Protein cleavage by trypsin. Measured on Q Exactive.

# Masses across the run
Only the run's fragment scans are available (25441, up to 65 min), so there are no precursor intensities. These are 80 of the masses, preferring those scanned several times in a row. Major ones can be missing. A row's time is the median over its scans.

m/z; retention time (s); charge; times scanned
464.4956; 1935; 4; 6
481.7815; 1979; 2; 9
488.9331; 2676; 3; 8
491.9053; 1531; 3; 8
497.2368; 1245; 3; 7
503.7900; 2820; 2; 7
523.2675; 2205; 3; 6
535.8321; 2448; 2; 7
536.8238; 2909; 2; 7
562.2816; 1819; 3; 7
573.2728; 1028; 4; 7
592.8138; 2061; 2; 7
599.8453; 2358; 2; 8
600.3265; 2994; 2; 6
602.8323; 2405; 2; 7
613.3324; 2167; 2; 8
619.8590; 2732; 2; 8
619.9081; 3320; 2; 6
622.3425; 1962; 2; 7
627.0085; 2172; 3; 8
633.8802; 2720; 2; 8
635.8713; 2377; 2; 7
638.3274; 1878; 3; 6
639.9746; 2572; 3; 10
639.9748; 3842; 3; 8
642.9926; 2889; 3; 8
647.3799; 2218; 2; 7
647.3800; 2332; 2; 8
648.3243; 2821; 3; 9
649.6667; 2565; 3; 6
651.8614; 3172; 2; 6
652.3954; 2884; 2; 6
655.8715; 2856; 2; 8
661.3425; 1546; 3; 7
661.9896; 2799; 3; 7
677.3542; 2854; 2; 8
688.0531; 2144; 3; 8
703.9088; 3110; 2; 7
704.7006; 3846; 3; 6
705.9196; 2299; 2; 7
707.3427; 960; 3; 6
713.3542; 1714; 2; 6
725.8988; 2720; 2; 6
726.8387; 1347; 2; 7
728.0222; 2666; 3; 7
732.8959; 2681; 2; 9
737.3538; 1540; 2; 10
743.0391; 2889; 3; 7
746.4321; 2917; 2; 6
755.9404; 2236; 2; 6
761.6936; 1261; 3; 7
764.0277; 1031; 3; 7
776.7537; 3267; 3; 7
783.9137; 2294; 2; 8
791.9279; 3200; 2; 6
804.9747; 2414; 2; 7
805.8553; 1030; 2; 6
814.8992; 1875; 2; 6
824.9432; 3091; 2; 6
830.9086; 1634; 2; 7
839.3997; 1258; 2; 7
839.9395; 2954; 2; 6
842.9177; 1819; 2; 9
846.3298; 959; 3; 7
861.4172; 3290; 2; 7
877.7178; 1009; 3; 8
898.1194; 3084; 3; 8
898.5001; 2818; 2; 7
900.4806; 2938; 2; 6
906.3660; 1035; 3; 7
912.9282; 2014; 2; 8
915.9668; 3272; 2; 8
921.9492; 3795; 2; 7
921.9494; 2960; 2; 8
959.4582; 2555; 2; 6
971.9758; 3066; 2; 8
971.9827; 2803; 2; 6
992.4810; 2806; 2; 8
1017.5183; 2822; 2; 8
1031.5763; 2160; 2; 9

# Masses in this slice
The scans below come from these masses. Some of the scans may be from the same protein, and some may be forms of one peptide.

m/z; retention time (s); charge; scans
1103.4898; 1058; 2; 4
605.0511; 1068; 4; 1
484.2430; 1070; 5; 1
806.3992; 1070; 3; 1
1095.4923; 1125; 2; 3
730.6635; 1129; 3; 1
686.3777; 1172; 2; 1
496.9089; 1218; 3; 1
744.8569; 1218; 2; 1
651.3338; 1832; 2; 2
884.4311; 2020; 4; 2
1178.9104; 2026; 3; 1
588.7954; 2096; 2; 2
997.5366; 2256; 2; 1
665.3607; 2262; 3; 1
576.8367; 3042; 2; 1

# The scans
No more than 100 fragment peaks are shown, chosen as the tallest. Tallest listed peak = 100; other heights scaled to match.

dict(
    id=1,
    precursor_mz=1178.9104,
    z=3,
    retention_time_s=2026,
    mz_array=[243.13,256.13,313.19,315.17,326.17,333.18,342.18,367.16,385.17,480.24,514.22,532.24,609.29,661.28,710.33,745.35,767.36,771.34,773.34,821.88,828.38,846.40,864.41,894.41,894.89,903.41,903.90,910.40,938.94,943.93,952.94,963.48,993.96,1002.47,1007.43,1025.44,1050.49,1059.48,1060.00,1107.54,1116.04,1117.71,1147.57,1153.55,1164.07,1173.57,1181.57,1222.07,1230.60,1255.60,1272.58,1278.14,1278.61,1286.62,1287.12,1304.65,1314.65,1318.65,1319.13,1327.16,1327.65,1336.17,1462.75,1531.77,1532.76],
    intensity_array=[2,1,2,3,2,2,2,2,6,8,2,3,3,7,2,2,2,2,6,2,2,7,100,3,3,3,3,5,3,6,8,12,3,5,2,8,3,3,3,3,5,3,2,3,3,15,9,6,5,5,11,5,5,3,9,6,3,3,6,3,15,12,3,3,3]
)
Peak annotations: 243.13 (int. LE), 256.13 (int. PGT), 313.19 (int. VVN), 315.17 (y3-18), 326.17 (b3-18), 333.18 (y3), 342.18 (int. NLN), 385.17 (int. PGTE), 480.24 (y4), 532.24 (int. PGTEF), 609.29 (y5), 661.28 (int. PGTEFE), 710.33 (y6), 745.35 (a6), 767.36 (y7), 771.34 (b12(2+)), 773.34 (b6), 821.88 (b13(2+)), 846.40 (y8-18), 864.41 (y8), 894.41 (b14-18(2+)), 894.89 (b14-17(2+)), 903.41 (b14(2+)), 903.90 (b14(2+)+i), 910.40 (b7), 943.93 (b15-18(2+)), 952.94 (b15(2+)), 963.48 (y9), 993.96 (b16-17(2+)), 1002.47 (b16(2+)), 1007.43 (b8-18), 1025.44 (b8), 1050.49 (b17-18(2+)), 1059.48 (b17(2+)), 1107.54 (b18-17(2+)), 1116.04 (b18(2+)), 1164.07 (b19-18(2+)), 1173.57 (y11-17), 1272.58 (b10-18), 1286.62 (b21(2+)), 1287.12 (b21(2+)+i), 1304.65 (y12), 1327.16 (b22-18(2+)), 1327.65 (b22-17(2+)), 1336.17 (b22(2+)), 1531.77 (y14), 1532.76 (y14+i)
Proposed peptide: ETLEYHHDKHHNTYVVNLNNLVPGTEFEGK
How sure: 0.98

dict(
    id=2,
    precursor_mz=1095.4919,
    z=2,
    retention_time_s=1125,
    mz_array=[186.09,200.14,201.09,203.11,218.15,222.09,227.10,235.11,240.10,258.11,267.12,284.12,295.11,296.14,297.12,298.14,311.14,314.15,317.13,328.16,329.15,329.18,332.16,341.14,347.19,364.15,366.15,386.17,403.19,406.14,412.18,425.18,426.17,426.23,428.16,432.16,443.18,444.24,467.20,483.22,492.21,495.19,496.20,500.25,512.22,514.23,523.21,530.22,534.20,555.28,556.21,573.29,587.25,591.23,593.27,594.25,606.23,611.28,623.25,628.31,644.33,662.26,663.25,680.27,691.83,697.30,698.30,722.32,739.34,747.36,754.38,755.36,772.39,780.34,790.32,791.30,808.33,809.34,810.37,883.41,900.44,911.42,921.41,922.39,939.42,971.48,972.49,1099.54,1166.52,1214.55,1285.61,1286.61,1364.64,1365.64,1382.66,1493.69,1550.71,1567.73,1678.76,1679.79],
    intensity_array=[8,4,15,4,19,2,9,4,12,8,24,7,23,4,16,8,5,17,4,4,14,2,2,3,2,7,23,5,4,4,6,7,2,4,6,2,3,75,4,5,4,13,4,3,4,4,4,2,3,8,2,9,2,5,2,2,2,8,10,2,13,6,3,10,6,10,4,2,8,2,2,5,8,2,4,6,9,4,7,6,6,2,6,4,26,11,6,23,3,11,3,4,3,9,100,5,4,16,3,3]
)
Peak annotations: 186.09 (int. QG), 200.14 (y2-18), 201.09 (int. AE), 218.15 (y2), 227.10 (int. EP), 235.11 (int. YA), 240.10 (int. EQ-18), 258.11 (int. EQ), 267.12 (a2), 284.12 (int. PAD), 295.11 (b2), 298.14 (int. AEP), 311.14 (int. AEQ-18), 314.15 (int. QGQ), 328.16 (int. AQQ), 329.15 (int. AEQ), 329.18 (y3-18), 341.14 (int. PADG), 347.19 (y3), 364.15 (int. YAE), 366.15 (b3), 386.17 (int. AEQG), 412.18 (int. QPAD), 426.23 (y4-18), 444.24 (y4), 467.20 (a4), 483.22 (int. PADGAA), 492.21 (int. YAEQ), 495.19 (b4), 555.28 (y5-18), 573.29 (y5), 623.25 (b5), 644.33 (y6), 662.26 (b6-18), 663.25 (b6-17), 680.27 (b6), 691.83 (y14(2+)), 754.38 (y7-18), 755.36 (y7-17), 772.39 (y7), 790.32 (b7-18), 791.30 (b7-17), 808.33 (b7), 883.41 (y8-17), 900.44 (y8), 971.48 (y9), 1099.54 (y11), 1214.55 (y12), 1285.61 (y13), 1286.61 (y13+i), 1364.64 (y14-18), 1365.64 (y14-17), 1382.66 (y14), 1493.69 (y15-17), 1550.71 (y16-17), 1567.73 (y16), 1678.76 (y17-17)
Proposed peptide: MYAEQGQPADGAAQQAEPEAK
How sure: 0.99

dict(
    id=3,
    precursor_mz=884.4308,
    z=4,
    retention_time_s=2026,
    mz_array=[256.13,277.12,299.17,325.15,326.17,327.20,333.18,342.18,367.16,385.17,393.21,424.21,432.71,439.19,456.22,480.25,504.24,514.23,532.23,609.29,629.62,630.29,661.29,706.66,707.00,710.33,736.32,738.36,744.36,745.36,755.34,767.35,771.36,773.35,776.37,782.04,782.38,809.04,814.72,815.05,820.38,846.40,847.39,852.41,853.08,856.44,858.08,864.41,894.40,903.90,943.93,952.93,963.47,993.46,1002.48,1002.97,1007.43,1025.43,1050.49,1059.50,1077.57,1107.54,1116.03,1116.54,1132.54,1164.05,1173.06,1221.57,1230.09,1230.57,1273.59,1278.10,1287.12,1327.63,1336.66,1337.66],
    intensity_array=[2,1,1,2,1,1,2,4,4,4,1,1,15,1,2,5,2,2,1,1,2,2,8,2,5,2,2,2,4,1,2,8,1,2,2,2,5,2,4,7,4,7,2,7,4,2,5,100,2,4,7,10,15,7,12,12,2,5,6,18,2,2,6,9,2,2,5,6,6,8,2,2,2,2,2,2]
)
The same neutral mass as scan 1, in a different charge state and at about the same time. Recurring here: scan 1's b18(2+), y3, y4, y5, y6, y7, y8 and y9.
Peak annotations: 256.13 (int. PGT), 277.12 (int. EF), 326.17 (b3-18), 327.20 (int. VNL), 333.18 (y3), 342.18 (int. NLN), 385.17 (int. PGTE), 432.71 (y8(2+)), 456.22 (int. NLNN), 480.25 (y4), 609.29 (y5), 661.29 (int. PGTEFE), 706.66 (b17(3+)), 710.33 (y6), 744.36 (b18(3+)), 755.34 (b6-18), 767.35 (y7), 771.36 (b12(2+)), 773.35 (b6), 782.38 (b19(3+)), 820.38 (b20(3+)), 846.40 (y8-18), 847.39 (y8-17), 856.44 (y16-18(2+)), 858.08 (b21(3+)), 864.41 (y8), 894.40 (b14-18(2+)), 943.93 (b15-18(2+)), 952.93 (b15(2+)), 963.47 (y9), 993.46 (b16-18(2+)), 1002.48 (b16(2+)), 1007.43 (b8-18), 1025.43 (b8), 1050.49 (b17-18(2+)), 1059.50 (b17(2+)), 1107.54 (b18-17(2+)), 1116.03 (b18(2+)), 1116.54 (b18(2+)+i), 1164.05 (b19-18(2+)), 1173.06 (b19(2+)), 1221.57 (b20-17(2+)), 1230.09 (b20(2+)), 1278.10 (b21-17(2+)), 1327.63 (b22-17(2+))
Proposed peptide: ETLEYHHDKHHNTYVVNLNNLVPGTEFEGK
How sure: 0.99

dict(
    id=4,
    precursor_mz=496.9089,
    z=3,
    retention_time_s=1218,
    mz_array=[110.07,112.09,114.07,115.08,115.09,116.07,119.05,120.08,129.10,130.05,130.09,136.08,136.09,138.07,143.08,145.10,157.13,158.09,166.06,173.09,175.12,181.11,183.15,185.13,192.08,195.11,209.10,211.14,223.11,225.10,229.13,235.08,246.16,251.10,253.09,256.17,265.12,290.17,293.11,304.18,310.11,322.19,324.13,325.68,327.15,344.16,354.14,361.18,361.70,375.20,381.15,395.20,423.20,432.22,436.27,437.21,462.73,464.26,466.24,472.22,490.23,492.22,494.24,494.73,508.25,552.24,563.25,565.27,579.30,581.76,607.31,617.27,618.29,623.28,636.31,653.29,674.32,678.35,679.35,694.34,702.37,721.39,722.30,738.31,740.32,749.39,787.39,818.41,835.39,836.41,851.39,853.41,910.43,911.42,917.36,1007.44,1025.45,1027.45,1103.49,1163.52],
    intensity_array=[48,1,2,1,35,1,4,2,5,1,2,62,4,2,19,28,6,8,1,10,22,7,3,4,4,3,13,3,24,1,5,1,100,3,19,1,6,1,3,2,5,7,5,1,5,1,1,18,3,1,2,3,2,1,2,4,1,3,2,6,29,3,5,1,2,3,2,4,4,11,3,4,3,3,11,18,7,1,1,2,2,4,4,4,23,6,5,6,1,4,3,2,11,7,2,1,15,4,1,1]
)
Peak annotations: 110.07 (immonium H), 112.09 (immonium R-17), 115.09 (a2), 136.08 (immonium Y), 143.08 (b2), 157.13 (int. AL-28), 158.09 (y1-17), 175.12 (y1), 181.11 (int. AH-28), 185.13 (int. AL), 209.10 (int. AH), 223.11 (int. SY-28), 225.10 (int. HD-28), 229.13 (y2-17), 246.16 (y2), 251.10 (int. SY), 253.09 (int. HD), 256.17 (b3), 265.12 (int. YE-28), 293.11 (int. YE), 310.11 (int. HDG), 322.19 (int. LAH), 324.13 (int. AHD), 327.15 (y5(2+)), 344.16 (y3-17), 361.18 (y3), 375.20 (b8(2+)), 381.15 (int. AHDG), 423.20 (int. HDGL), 436.27 (a5), 464.26 (b5), 472.22 (y4-18), 490.23 (y4), 579.30 (b6), 581.76 (y10(2+)), 617.27 (y11(2+)), 636.31 (b7), 653.29 (y5), 722.30 (y6-18), 740.32 (y6), 749.39 (b8), 818.41 (b9-18), 835.39 (y7-18), 853.41 (y7), 910.43 (y8), 1007.44 (y9-18), 1025.45 (y9)
Proposed peptide: AALAHDGLSYEDAR
How sure: 0.99

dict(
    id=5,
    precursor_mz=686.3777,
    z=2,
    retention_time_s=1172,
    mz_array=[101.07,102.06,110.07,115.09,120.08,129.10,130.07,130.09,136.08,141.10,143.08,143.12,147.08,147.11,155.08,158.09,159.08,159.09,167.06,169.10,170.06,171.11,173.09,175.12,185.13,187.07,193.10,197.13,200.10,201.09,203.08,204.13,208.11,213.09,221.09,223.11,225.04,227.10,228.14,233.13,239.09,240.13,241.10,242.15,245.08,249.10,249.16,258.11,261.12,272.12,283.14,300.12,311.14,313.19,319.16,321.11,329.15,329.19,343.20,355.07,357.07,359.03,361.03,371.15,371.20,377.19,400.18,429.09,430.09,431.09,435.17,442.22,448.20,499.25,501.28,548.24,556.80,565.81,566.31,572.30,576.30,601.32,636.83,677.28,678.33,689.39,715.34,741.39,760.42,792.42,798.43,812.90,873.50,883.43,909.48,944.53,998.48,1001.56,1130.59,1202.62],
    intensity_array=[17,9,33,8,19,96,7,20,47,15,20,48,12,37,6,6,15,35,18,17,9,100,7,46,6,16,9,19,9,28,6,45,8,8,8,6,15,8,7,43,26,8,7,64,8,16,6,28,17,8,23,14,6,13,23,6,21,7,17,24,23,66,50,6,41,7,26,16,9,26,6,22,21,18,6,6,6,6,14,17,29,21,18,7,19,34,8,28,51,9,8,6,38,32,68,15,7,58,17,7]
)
Peak annotations: 102.06 (immonium E), 129.10 (y1-18), 130.09 (y1-17), 143.12 (a2), 147.11 (y1), 171.11 (b2), 204.13 (y2), 242.15 (b3), 272.12 (int. AAE), 313.19 (int. GAIA), 319.16 (y3), 329.15 (int. AAEG), 371.20 (b4), 448.20 (y4), 499.25 (b6), 501.28 (y10(2+)), 556.80 (y11-18(2+)), 565.81 (y11(2+)), 576.30 (y5), 601.32 (y12(2+)), 689.39 (y6), 760.42 (y7), 873.50 (y8), 944.53 (y9), 1001.56 (y10), 1130.59 (y11)
Proposed peptide: VAAEGAIALKEDGK
How sure: 0.99

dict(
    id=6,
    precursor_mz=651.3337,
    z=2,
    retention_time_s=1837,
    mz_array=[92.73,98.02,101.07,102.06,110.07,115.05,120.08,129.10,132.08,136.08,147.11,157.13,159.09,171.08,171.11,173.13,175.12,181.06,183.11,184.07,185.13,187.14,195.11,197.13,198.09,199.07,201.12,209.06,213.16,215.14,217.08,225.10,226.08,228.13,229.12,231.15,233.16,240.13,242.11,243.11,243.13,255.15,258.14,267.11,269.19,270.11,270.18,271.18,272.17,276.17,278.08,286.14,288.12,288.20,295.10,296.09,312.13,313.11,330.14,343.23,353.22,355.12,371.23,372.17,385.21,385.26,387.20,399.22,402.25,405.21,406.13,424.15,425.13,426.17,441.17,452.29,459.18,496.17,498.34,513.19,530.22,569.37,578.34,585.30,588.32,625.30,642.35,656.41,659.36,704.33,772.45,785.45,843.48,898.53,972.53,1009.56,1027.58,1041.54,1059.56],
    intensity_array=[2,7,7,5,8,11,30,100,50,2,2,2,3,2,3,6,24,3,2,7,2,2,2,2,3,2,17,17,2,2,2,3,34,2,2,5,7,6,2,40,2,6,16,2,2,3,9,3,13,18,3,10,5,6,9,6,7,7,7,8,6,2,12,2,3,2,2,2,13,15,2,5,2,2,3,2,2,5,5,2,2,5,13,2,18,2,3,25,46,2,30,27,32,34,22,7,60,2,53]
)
Peak annotations: 101.07 (immonium Q), 102.06 (immonium E), 159.09 (immonium W), 175.12 (y1), 225.10 (b2-18), 226.08 (b2-17), 243.11 (b2), 270.11 (int. SEA-18), 271.18 (y2-17), 288.12 (int. SEA), 288.20 (y2), 312.13 (b3-18), 313.11 (b3-17), 330.14 (b3), 372.17 (int. AWN), 385.21 (y3-17), 402.25 (y3), 441.17 (b4-18), 459.18 (b4), 513.19 (b5-17), 530.22 (b5), 585.30 (y10-18(2+)), 588.32 (y4), 625.30 (b6-18), 659.36 (y5), 772.45 (y6), 843.48 (y7), 972.53 (y8), 1041.54 (y9-18), 1059.56 (y9)
Proposed peptide: NQSEAIAWNLR
How sure: 0.99
Further peaks fit a co-eluting peptide: FKELESALLPR/2 at m/z 651.87, with 272.17 (y2), 276.17 (b2), 385.26 (y3), 405.21 (b3), 498.34 (y4), 569.37 (y5), 656.41 (y6), 785.45 (y7), 898.53 (y8), 1027.58 (y9)

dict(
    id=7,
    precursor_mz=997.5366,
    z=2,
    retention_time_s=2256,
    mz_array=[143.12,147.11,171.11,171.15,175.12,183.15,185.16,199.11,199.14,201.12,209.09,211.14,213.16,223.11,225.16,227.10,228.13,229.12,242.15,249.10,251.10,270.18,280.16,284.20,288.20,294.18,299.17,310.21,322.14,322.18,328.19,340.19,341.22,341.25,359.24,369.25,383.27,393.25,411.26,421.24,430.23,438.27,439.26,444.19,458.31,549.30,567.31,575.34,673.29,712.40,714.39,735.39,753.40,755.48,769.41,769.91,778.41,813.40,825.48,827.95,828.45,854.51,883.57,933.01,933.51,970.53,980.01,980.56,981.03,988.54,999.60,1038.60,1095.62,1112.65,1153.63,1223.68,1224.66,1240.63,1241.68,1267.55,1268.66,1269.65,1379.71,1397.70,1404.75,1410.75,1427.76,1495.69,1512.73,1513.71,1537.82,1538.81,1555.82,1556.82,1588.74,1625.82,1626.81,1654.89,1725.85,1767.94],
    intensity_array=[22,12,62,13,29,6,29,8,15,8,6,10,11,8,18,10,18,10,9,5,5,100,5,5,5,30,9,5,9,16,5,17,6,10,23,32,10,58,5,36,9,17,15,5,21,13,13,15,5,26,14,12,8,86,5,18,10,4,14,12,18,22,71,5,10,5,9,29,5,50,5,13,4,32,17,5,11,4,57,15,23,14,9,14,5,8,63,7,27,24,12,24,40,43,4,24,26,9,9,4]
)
Peak annotations: 143.12 (int. VA-28), 171.11 (int. VA), 171.15 (int. VV-28), 175.12 (y1), 183.15 (int. PL-28), 185.16 (int. LV-28), 199.11 (a2), 199.14 (int. VV), 201.12 (int. TV), 209.09 (b2-18), 211.14 (int. PL), 213.16 (int. LV), 227.10 (b2), 228.13 (int. VQ), 270.18 (int. VVA), 284.20 (int. VAL), 288.20 (y2), 310.21 (int. PLV), 322.18 (b3-18), 340.19 (b3), 341.22 (int. LVQ), 359.24 (y3), 383.27 (int. VVAL), 411.26 (a4), 421.24 (b4-18), 438.27 (int. PLVQ), 439.26 (b4), 444.19 (int. QWE), 458.31 (y4), 549.30 (b5-18), 567.31 (b5), 714.39 (y12(2+)), 735.39 (b6-18), 753.40 (b6), 755.48 (y7), 769.41 (y13-18(2+)), 769.91 (y13-17(2+)), 778.41 (y13(2+)), 827.95 (y14(2+)), 828.45 (y14(2+)+i), 883.57 (y8), 933.01 (y16(2+)), 933.51 (y16(2+)+i), 988.54 (prec-18(2+)), 1095.62 (y10-17), 1112.65 (y10), 1223.68 (y11-18), 1224.66 (y11-17), 1241.68 (y11), 1410.75 (y12-17), 1427.76 (y12), 1537.82 (y13-18), 1538.81 (y13-17), 1555.82 (y13), 1556.82 (y13+i), 1654.89 (y14), 1767.94 (y15)
Proposed peptide: EPLVQWENDKPTVVALR
How sure: 0.99

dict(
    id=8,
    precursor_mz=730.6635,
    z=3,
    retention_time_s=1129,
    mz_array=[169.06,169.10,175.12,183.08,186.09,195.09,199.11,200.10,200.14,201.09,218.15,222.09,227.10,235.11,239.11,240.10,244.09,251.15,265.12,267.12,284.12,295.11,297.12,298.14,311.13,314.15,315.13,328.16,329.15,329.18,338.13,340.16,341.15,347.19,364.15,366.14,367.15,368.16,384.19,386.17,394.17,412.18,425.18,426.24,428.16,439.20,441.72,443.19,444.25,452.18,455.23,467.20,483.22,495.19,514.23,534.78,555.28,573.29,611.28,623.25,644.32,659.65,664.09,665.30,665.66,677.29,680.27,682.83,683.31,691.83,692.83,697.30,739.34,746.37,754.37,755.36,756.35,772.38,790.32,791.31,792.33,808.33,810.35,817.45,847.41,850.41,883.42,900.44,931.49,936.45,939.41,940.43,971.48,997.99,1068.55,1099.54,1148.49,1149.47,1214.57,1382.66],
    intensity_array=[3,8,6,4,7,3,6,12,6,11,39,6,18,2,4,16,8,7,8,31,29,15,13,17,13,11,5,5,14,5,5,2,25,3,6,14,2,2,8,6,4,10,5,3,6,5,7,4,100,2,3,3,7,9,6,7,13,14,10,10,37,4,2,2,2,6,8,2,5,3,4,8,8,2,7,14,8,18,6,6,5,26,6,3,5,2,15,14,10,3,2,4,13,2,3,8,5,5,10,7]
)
The same neutral mass as scan 2, in a different charge state and at about the same time. Shared peaks include scan 2's y6, y7, y8, y9, y11, y12, y14 and y14(2+).
Peak annotations: 169.10 (int. PA), 183.08 (int. AE-18), 186.09 (int. QG), 199.11 (int. EP-28), 200.10 (int. AQ), 200.14 (y2-18), 201.09 (int. AE), 218.15 (y2), 227.10 (int. EP), 235.11 (int. YA), 244.09 (int. ADG), 267.12 (a2), 284.12 (int. PAD), 295.11 (b2), 297.12 (int. EQG-18), 298.14 (int. AEP), 311.13 (int. AEQ-18), 314.15 (int. QGQ), 315.13 (int. EQG), 328.16 (int. AQQ), 329.15 (int. AEQ), 329.18 (y3-18), 341.15 (int. PADG), 347.19 (y3), 364.15 (int. YAE), 366.14 (b3), 386.17 (int. AEQG), 412.18 (int. QPAD), 426.24 (y4-18), 441.72 (y8-18(2+)), 443.19 (int. EQGQ), 444.25 (y4), 467.20 (a4), 483.22 (int. PADGAA), 495.19 (b4), 555.28 (y5-18), 573.29 (y5), 623.25 (b5), 644.32 (y6), 680.27 (b6), 682.83 (y14-18(2+)), 683.31 (y14-17(2+)), 691.83 (y14(2+)), 754.37 (y7-18), 755.36 (y7-17), 772.38 (y7), 790.32 (b7-18), 808.33 (b7), 883.42 (y8-17), 900.44 (y8), 971.48 (y9), 1099.54 (y11), 1214.57 (y12), 1382.66 (y14)
Proposed peptide: MYAEQGQPADGAAQQAEPEAK
How sure: 0.99

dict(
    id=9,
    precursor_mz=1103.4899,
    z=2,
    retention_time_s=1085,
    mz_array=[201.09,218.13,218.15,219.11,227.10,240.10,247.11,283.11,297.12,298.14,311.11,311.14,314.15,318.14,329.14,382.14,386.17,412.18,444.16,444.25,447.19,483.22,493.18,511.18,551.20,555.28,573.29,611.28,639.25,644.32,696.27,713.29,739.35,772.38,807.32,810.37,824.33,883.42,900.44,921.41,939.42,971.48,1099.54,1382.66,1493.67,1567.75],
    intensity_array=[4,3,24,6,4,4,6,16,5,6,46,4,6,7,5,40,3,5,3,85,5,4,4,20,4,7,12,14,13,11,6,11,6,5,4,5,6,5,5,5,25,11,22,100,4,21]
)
Relative to scan 2, the neutral mass is about 16.00 Da heavier. Shared peaks include scan 2's y4, y5, y6, y7, y8, y9, y11 and y14. Shifted by that mass: that scan's b2 to 311.11, b3 to 382.14, b4 to 511.18, b5 to 639.25, b6 to 696.27.
Peak annotations: 201.09 (int. AE), 218.15 (y2), 227.10 (int. EP), 247.11 (b2-64), 283.11 (a2), 298.14 (int. AEP), 311.11 (b2), 311.14 (int. AEQ-18), 314.15 (int. QGQ), 318.14 (b3-64), 329.14 (int. AEQ), 382.14 (b3), 412.18 (int. QPAD), 444.25 (y4), 447.19 (b4-64), 483.22 (int. PADGAA), 493.18 (b4-18), 511.18 (b4), 555.28 (y5-18), 573.29 (y5), 639.25 (b5), 644.32 (y6), 696.27 (b6), 772.38 (y7), 824.33 (b7), 883.42 (y8-17), 900.44 (y8), 971.48 (y9), 1099.54 (y11), 1382.66 (y14), 1493.67 (y15-17)
Proposed peptide: M(ox)YAEQGQPADGAAQQAEPEAK
How sure: 0.99

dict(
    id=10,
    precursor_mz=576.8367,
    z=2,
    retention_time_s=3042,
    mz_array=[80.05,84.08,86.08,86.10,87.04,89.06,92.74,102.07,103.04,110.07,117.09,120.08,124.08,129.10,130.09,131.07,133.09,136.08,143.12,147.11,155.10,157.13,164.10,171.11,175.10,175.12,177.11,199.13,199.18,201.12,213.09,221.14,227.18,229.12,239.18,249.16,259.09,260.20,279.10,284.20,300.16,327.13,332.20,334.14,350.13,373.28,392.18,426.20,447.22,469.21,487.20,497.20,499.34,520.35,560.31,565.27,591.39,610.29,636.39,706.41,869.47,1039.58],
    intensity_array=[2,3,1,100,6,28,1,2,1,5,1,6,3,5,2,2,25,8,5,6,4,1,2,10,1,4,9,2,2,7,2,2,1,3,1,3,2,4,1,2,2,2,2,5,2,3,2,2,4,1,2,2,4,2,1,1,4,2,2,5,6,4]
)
Peak annotations: 84.08 (immonium K-17), 86.10 (immonium L/I), 120.08 (immonium F), 129.10 (y1-18), 130.09 (y1-17), 136.08 (immonium Y), 143.12 (a2), 147.11 (y1), 171.11 (b2), 199.18 (int. LI-28), 227.18 (int. LI), 260.20 (y2), 279.10 (int. YD), 284.20 (b3), 332.20 (int. AFL), 334.14 (int. DAF), 350.13 (int. YDA), 373.28 (y3), 392.18 (int. LYD), 447.22 (int. DAFL), 497.20 (int. YDAF), 520.35 (y4), 591.39 (y5), 706.41 (y6), 869.47 (y7), 1039.58 (y9)
Proposed peptide: IGLYDAFLIK
How sure: 0.99

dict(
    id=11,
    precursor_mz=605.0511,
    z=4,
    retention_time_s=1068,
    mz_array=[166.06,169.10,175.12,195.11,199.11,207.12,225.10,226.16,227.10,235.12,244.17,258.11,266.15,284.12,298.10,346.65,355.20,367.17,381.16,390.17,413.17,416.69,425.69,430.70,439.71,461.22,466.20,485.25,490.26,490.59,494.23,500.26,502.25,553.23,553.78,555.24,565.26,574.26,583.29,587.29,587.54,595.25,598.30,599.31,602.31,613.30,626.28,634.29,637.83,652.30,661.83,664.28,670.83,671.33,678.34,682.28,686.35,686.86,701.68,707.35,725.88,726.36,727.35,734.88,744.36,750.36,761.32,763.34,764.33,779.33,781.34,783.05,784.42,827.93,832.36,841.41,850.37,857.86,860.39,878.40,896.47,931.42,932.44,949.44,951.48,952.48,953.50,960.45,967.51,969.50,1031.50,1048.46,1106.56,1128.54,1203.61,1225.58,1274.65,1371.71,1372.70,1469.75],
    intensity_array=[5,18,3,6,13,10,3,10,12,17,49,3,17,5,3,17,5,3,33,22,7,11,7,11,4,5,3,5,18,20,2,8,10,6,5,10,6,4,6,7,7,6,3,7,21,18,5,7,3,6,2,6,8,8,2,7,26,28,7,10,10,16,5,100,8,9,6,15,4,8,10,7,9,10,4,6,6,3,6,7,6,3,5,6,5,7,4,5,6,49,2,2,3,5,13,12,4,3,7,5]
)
Peak annotations: 169.10 (b2), 195.11 (int. PP), 199.11 (int. PE-28), 207.12 (int. PH-28), 225.10 (int. HS), 226.16 (y2-18), 227.10 (int. PE), 235.12 (int. PH), 244.17 (y2), 258.11 (int. GEA), 266.15 (int. PPA), 284.12 (int. PEG), 355.20 (y3-18), 413.17 (int. PEGE), 416.69 (b9-18(2+)), 425.69 (b9(2+)), 466.20 (b5-18), 485.25 (y8(2+)), 490.26 (y13(3+)), 490.59 (y13(3+)+i), 500.26 (int. PPAPH), 502.25 (y4), 553.78 (y9(2+)), 555.24 (b6), 587.29 (y22(4+)), 587.54 (y22(4+)+i), 602.31 (y10(2+)), 626.28 (b7), 637.83 (y11(2+)), 686.35 (y12(2+)), 686.86 (y12(2+)+i), 707.35 (y20(3+)), 725.88 (y13-18(2+)), 726.36 (y13-17(2+)), 734.88 (y13(2+)), 750.36 (y21(3+)), 763.34 (b8), 784.42 (y14(2+)), 827.93 (y15(2+)), 832.36 (b9-18), 850.37 (b9), 896.47 (y16(2+)), 931.42 (b10-18), 949.44 (b10), 951.48 (y8-18), 952.48 (y8-17), 967.51 (y18(2+)), 969.50 (y8), 1106.56 (y9), 1203.61 (y10), 1274.65 (y11), 1371.71 (y12)
Proposed peptide: APEGEAAHSVPPAPHPVRDEEPK
How sure: 0.99

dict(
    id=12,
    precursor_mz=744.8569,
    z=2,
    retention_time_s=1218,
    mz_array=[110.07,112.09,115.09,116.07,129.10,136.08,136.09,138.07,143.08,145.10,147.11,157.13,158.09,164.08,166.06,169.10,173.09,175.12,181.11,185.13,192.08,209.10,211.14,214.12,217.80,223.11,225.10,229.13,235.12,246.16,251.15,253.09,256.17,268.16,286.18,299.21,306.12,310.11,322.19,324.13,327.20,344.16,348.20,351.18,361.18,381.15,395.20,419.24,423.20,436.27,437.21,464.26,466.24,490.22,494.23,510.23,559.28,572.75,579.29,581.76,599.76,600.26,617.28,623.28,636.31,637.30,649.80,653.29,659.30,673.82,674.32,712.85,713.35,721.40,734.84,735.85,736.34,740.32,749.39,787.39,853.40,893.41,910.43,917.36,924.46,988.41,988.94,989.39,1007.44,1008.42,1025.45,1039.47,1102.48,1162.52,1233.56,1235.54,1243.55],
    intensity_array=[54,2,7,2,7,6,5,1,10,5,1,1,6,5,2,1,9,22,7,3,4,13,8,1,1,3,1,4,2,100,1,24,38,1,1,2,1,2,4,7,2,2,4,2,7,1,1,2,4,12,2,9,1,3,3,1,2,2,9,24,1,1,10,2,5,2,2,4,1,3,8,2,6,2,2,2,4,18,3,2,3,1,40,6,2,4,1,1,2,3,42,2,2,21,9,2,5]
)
Same neutral mass as scan 4, at another charge and at about the same time. Shared peaks include scan 4's y4, y5, y6, y7, y8, y9, y10(2+) and y11(2+).
Peak annotations: 110.07 (immonium H), 112.09 (immonium R-17), 115.09 (a2), 136.08 (immonium Y), 143.08 (b2), 157.13 (int. AL-28), 158.09 (y1-17), 175.12 (y1), 181.11 (int. AH-28), 185.13 (int. AL), 209.10 (int. AH), 225.10 (int. HD-28), 229.13 (y2-17), 246.16 (y2), 253.09 (int. HD), 256.17 (b3), 299.21 (a4), 310.11 (int. HDG), 322.19 (int. LAH), 324.13 (int. AHD), 327.20 (b4), 344.16 (y3-17), 361.18 (y3), 381.15 (int. AHDG), 423.20 (int. HDGL), 436.27 (a5), 437.21 (int. LAHD), 464.26 (b5), 490.22 (y4), 572.75 (y10-18(2+)), 579.29 (b6), 581.76 (y10(2+)), 617.28 (y11(2+)), 636.31 (b7), 653.29 (y5), 673.82 (y12(2+)), 721.40 (a8), 735.85 (prec-18(2+)), 736.34 (prec-17(2+)), 740.32 (y6), 749.39 (b8), 853.40 (y7), 893.41 (y8-17), 910.43 (y8), 1007.44 (y9-18), 1008.42 (y9-17), 1025.45 (y9), 1162.52 (y10), 1233.56 (y11), 1243.55 (b12)
Proposed peptide: AALAHDGLSYEDAR
How sure: 0.99

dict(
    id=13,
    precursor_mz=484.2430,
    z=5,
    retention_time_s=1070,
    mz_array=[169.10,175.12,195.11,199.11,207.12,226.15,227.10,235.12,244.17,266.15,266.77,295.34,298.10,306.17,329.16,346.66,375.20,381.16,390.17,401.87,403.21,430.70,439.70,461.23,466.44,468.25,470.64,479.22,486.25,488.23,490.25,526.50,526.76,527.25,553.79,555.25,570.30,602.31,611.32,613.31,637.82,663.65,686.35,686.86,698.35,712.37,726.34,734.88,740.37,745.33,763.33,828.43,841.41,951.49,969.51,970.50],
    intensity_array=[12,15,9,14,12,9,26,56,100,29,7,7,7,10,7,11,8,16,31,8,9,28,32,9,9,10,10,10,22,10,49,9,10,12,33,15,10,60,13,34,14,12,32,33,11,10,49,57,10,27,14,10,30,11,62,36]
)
Same neutral mass as scan 11, at another charge and at about the same time. The peaks in common include that scan's y2, y8, y9(2+), y10(2+), y11(2+), y12(2+), y13(2+) and y13(3+).
Peak annotations: 169.10 (b2), 195.11 (int. PP), 199.11 (int. PE-28), 207.12 (int. PH-28), 226.15 (y2-18), 227.10 (int. PE), 235.12 (int. PH), 244.17 (y2), 266.15 (int. PPA), 401.87 (y10(3+)), 403.21 (int. PAPH), 468.25 (int. PVRD), 490.25 (y13(3+)), 553.79 (y9(2+)), 602.31 (y10(2+)), 637.82 (y11(2+)), 686.35 (y12(2+)), 686.86 (y12(2+)+i), 726.34 (int. PVRDEE), 734.88 (y13(2+)), 745.33 (b8-18), 763.33 (b8), 951.49 (y8-18), 969.51 (y8)
Proposed peptide: APEGEAAHSVPPAPHPVRDEEPK
How sure: 0.90

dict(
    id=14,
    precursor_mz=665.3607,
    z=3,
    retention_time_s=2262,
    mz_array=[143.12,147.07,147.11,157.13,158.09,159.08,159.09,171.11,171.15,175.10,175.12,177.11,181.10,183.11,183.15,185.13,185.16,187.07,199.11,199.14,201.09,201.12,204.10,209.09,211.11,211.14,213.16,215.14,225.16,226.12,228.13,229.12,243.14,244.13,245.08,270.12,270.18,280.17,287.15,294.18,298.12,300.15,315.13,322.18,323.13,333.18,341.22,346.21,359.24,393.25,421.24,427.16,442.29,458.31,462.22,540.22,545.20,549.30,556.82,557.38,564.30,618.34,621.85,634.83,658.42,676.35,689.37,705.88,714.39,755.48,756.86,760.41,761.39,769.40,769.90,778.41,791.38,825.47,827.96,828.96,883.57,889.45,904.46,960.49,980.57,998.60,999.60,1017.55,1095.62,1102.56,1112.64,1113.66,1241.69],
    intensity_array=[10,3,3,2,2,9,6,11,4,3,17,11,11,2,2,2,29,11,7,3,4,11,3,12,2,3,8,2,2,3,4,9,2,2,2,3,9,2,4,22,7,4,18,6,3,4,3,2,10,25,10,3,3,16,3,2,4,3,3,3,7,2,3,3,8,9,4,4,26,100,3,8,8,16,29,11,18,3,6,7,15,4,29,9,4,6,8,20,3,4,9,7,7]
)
The same neutral mass as scan 7, at another charge and at about the same time. The peaks in common include that scan's y4, y7, y8, y10, y11, y12(2+), y13(2+) and y14(2+).
Peak annotations: 143.12 (int. VA-28), 157.13 (int. AL-28), 158.09 (y1-17), 159.09 (immonium W), 171.11 (int. VA), 171.15 (int. VV-28), 175.12 (y1), 183.11 (int. TV-18), 183.15 (int. PL-28), 185.13 (int. AL), 185.16 (int. LV-28), 199.11 (a2), 199.14 (int. VV), 201.12 (int. TV), 209.09 (b2-18), 211.14 (int. PL), 213.16 (int. LV), 228.13 (int. VQ), 244.13 (int. DK), 270.18 (int. VVA), 322.18 (b3-18), 359.24 (y3), 421.24 (b4-18), 442.29 (y8(2+)), 458.31 (y4), 545.20 (int. WEND), 549.30 (b5-18), 556.82 (y10(2+)), 557.38 (y5), 658.42 (y6), 705.88 (y12-17(2+)), 714.39 (y12(2+)), 755.48 (y7), 769.40 (y13-18(2+)), 769.90 (y13-17(2+)), 778.41 (y13(2+)), 827.96 (y14(2+)), 883.57 (y8), 998.60 (y9), 999.60 (y9+i), 1095.62 (y10-17), 1112.64 (y10), 1241.69 (y11)
Proposed peptide: EPLVQWENDKPTVVALR
How sure: 0.99

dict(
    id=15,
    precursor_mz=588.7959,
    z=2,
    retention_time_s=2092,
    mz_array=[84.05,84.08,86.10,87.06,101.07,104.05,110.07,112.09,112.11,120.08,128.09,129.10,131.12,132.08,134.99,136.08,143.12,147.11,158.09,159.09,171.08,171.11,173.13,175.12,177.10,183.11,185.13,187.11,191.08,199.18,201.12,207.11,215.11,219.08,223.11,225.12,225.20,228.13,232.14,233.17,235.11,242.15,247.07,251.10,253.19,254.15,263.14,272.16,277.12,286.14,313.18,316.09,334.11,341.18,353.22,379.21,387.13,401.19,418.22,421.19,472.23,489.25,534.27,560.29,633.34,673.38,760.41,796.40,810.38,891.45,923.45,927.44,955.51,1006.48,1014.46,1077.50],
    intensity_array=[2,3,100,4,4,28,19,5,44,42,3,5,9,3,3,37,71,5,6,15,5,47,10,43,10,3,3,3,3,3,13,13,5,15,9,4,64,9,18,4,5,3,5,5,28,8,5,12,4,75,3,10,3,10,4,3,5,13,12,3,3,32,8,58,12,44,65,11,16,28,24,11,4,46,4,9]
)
Peak annotations: 86.10 (immonium L/I), 104.05 (immonium M), 112.09 (immonium R-17), 143.12 (a2), 158.09 (y1-17), 159.09 (immonium W), 171.11 (b2), 173.13 (int. SL-28), 175.12 (y1), 183.11 (int. SL-18), 185.13 (int. LA), 191.08 (int. MS-28), 201.12 (int. SL), 215.11 (y2-17), 219.08 (int. MS), 232.14 (y2), 247.07 (int. DM), 286.14 (b3), 316.09 (int. DMS-18), 334.11 (int. DMS), 401.19 (y3-17), 418.22 (y3), 472.23 (y4-17), 489.25 (y4), 560.29 (y5), 673.38 (y6), 760.41 (y7), 891.45 (y8), 927.44 (b9-18), 1006.48 (y9)
Proposed peptide: VADMSLAAWGR
How sure: 0.99

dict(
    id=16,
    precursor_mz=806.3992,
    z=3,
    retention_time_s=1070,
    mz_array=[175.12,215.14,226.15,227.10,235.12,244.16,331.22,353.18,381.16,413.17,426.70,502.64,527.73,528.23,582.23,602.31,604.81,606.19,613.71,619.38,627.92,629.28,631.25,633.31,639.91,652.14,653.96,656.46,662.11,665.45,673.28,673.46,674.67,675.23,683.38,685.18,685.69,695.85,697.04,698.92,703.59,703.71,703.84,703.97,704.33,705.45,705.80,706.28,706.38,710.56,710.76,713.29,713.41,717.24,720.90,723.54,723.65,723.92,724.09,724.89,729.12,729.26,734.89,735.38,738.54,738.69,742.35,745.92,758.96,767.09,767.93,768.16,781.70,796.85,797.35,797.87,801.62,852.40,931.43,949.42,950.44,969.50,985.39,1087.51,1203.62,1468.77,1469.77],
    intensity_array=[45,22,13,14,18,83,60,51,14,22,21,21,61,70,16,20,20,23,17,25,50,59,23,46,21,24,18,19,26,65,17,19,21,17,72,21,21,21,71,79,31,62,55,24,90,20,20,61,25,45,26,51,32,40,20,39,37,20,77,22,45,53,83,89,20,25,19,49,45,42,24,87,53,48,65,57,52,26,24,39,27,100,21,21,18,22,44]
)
The same neutral mass as scan 11, at another charge and at about the same time. The peaks in common include scan 11's b10, y2, y8, y10, y10(2+) and y13(2+).
Peak annotations: 226.15 (y2-18), 244.16 (y2), 602.31 (y10(2+)), 734.89 (y13(2+)), 931.43 (b10-18), 949.42 (b10), 969.50 (y8), 1087.51 (b21(2+)), 1203.62 (y10), 1468.77 (y13)
Proposed peptide: APEGEAAHSVPPAPHPVRDEEPK
How sure: 0.60
Runners-up: something else 0.40

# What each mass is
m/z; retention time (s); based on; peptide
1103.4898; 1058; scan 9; M(ox)YAEQGQPADGAAQQAEPEAK
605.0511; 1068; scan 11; APEGEAAHSVPPAPHPVRDEEPK
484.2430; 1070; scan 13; APEGEAAHSVPPAPHPVRDEEPK
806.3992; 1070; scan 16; APEGEAAHSVPPAPHPVRDEEPK (uncertain)
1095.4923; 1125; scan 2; MYAEQGQPADGAAQQAEPEAK
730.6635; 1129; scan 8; MYAEQGQPADGAAQQAEPEAK
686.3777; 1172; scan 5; VAAEGAIALKEDGK
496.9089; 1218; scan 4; AALAHDGLSYEDAR
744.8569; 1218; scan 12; AALAHDGLSYEDAR
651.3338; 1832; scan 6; NQSEAIAWNLR
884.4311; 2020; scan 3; ETLEYHHDKHHNTYVVNLNNLVPGTEFEGK
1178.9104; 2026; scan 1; ETLEYHHDKHHNTYVVNLNNLVPGTEFEGK
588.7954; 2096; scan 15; VADMSLAAWGR
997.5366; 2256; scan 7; EPLVQWENDKPTVVALR
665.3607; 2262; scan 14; EPLVQWENDKPTVVALR
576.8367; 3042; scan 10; IGLYDAFLIK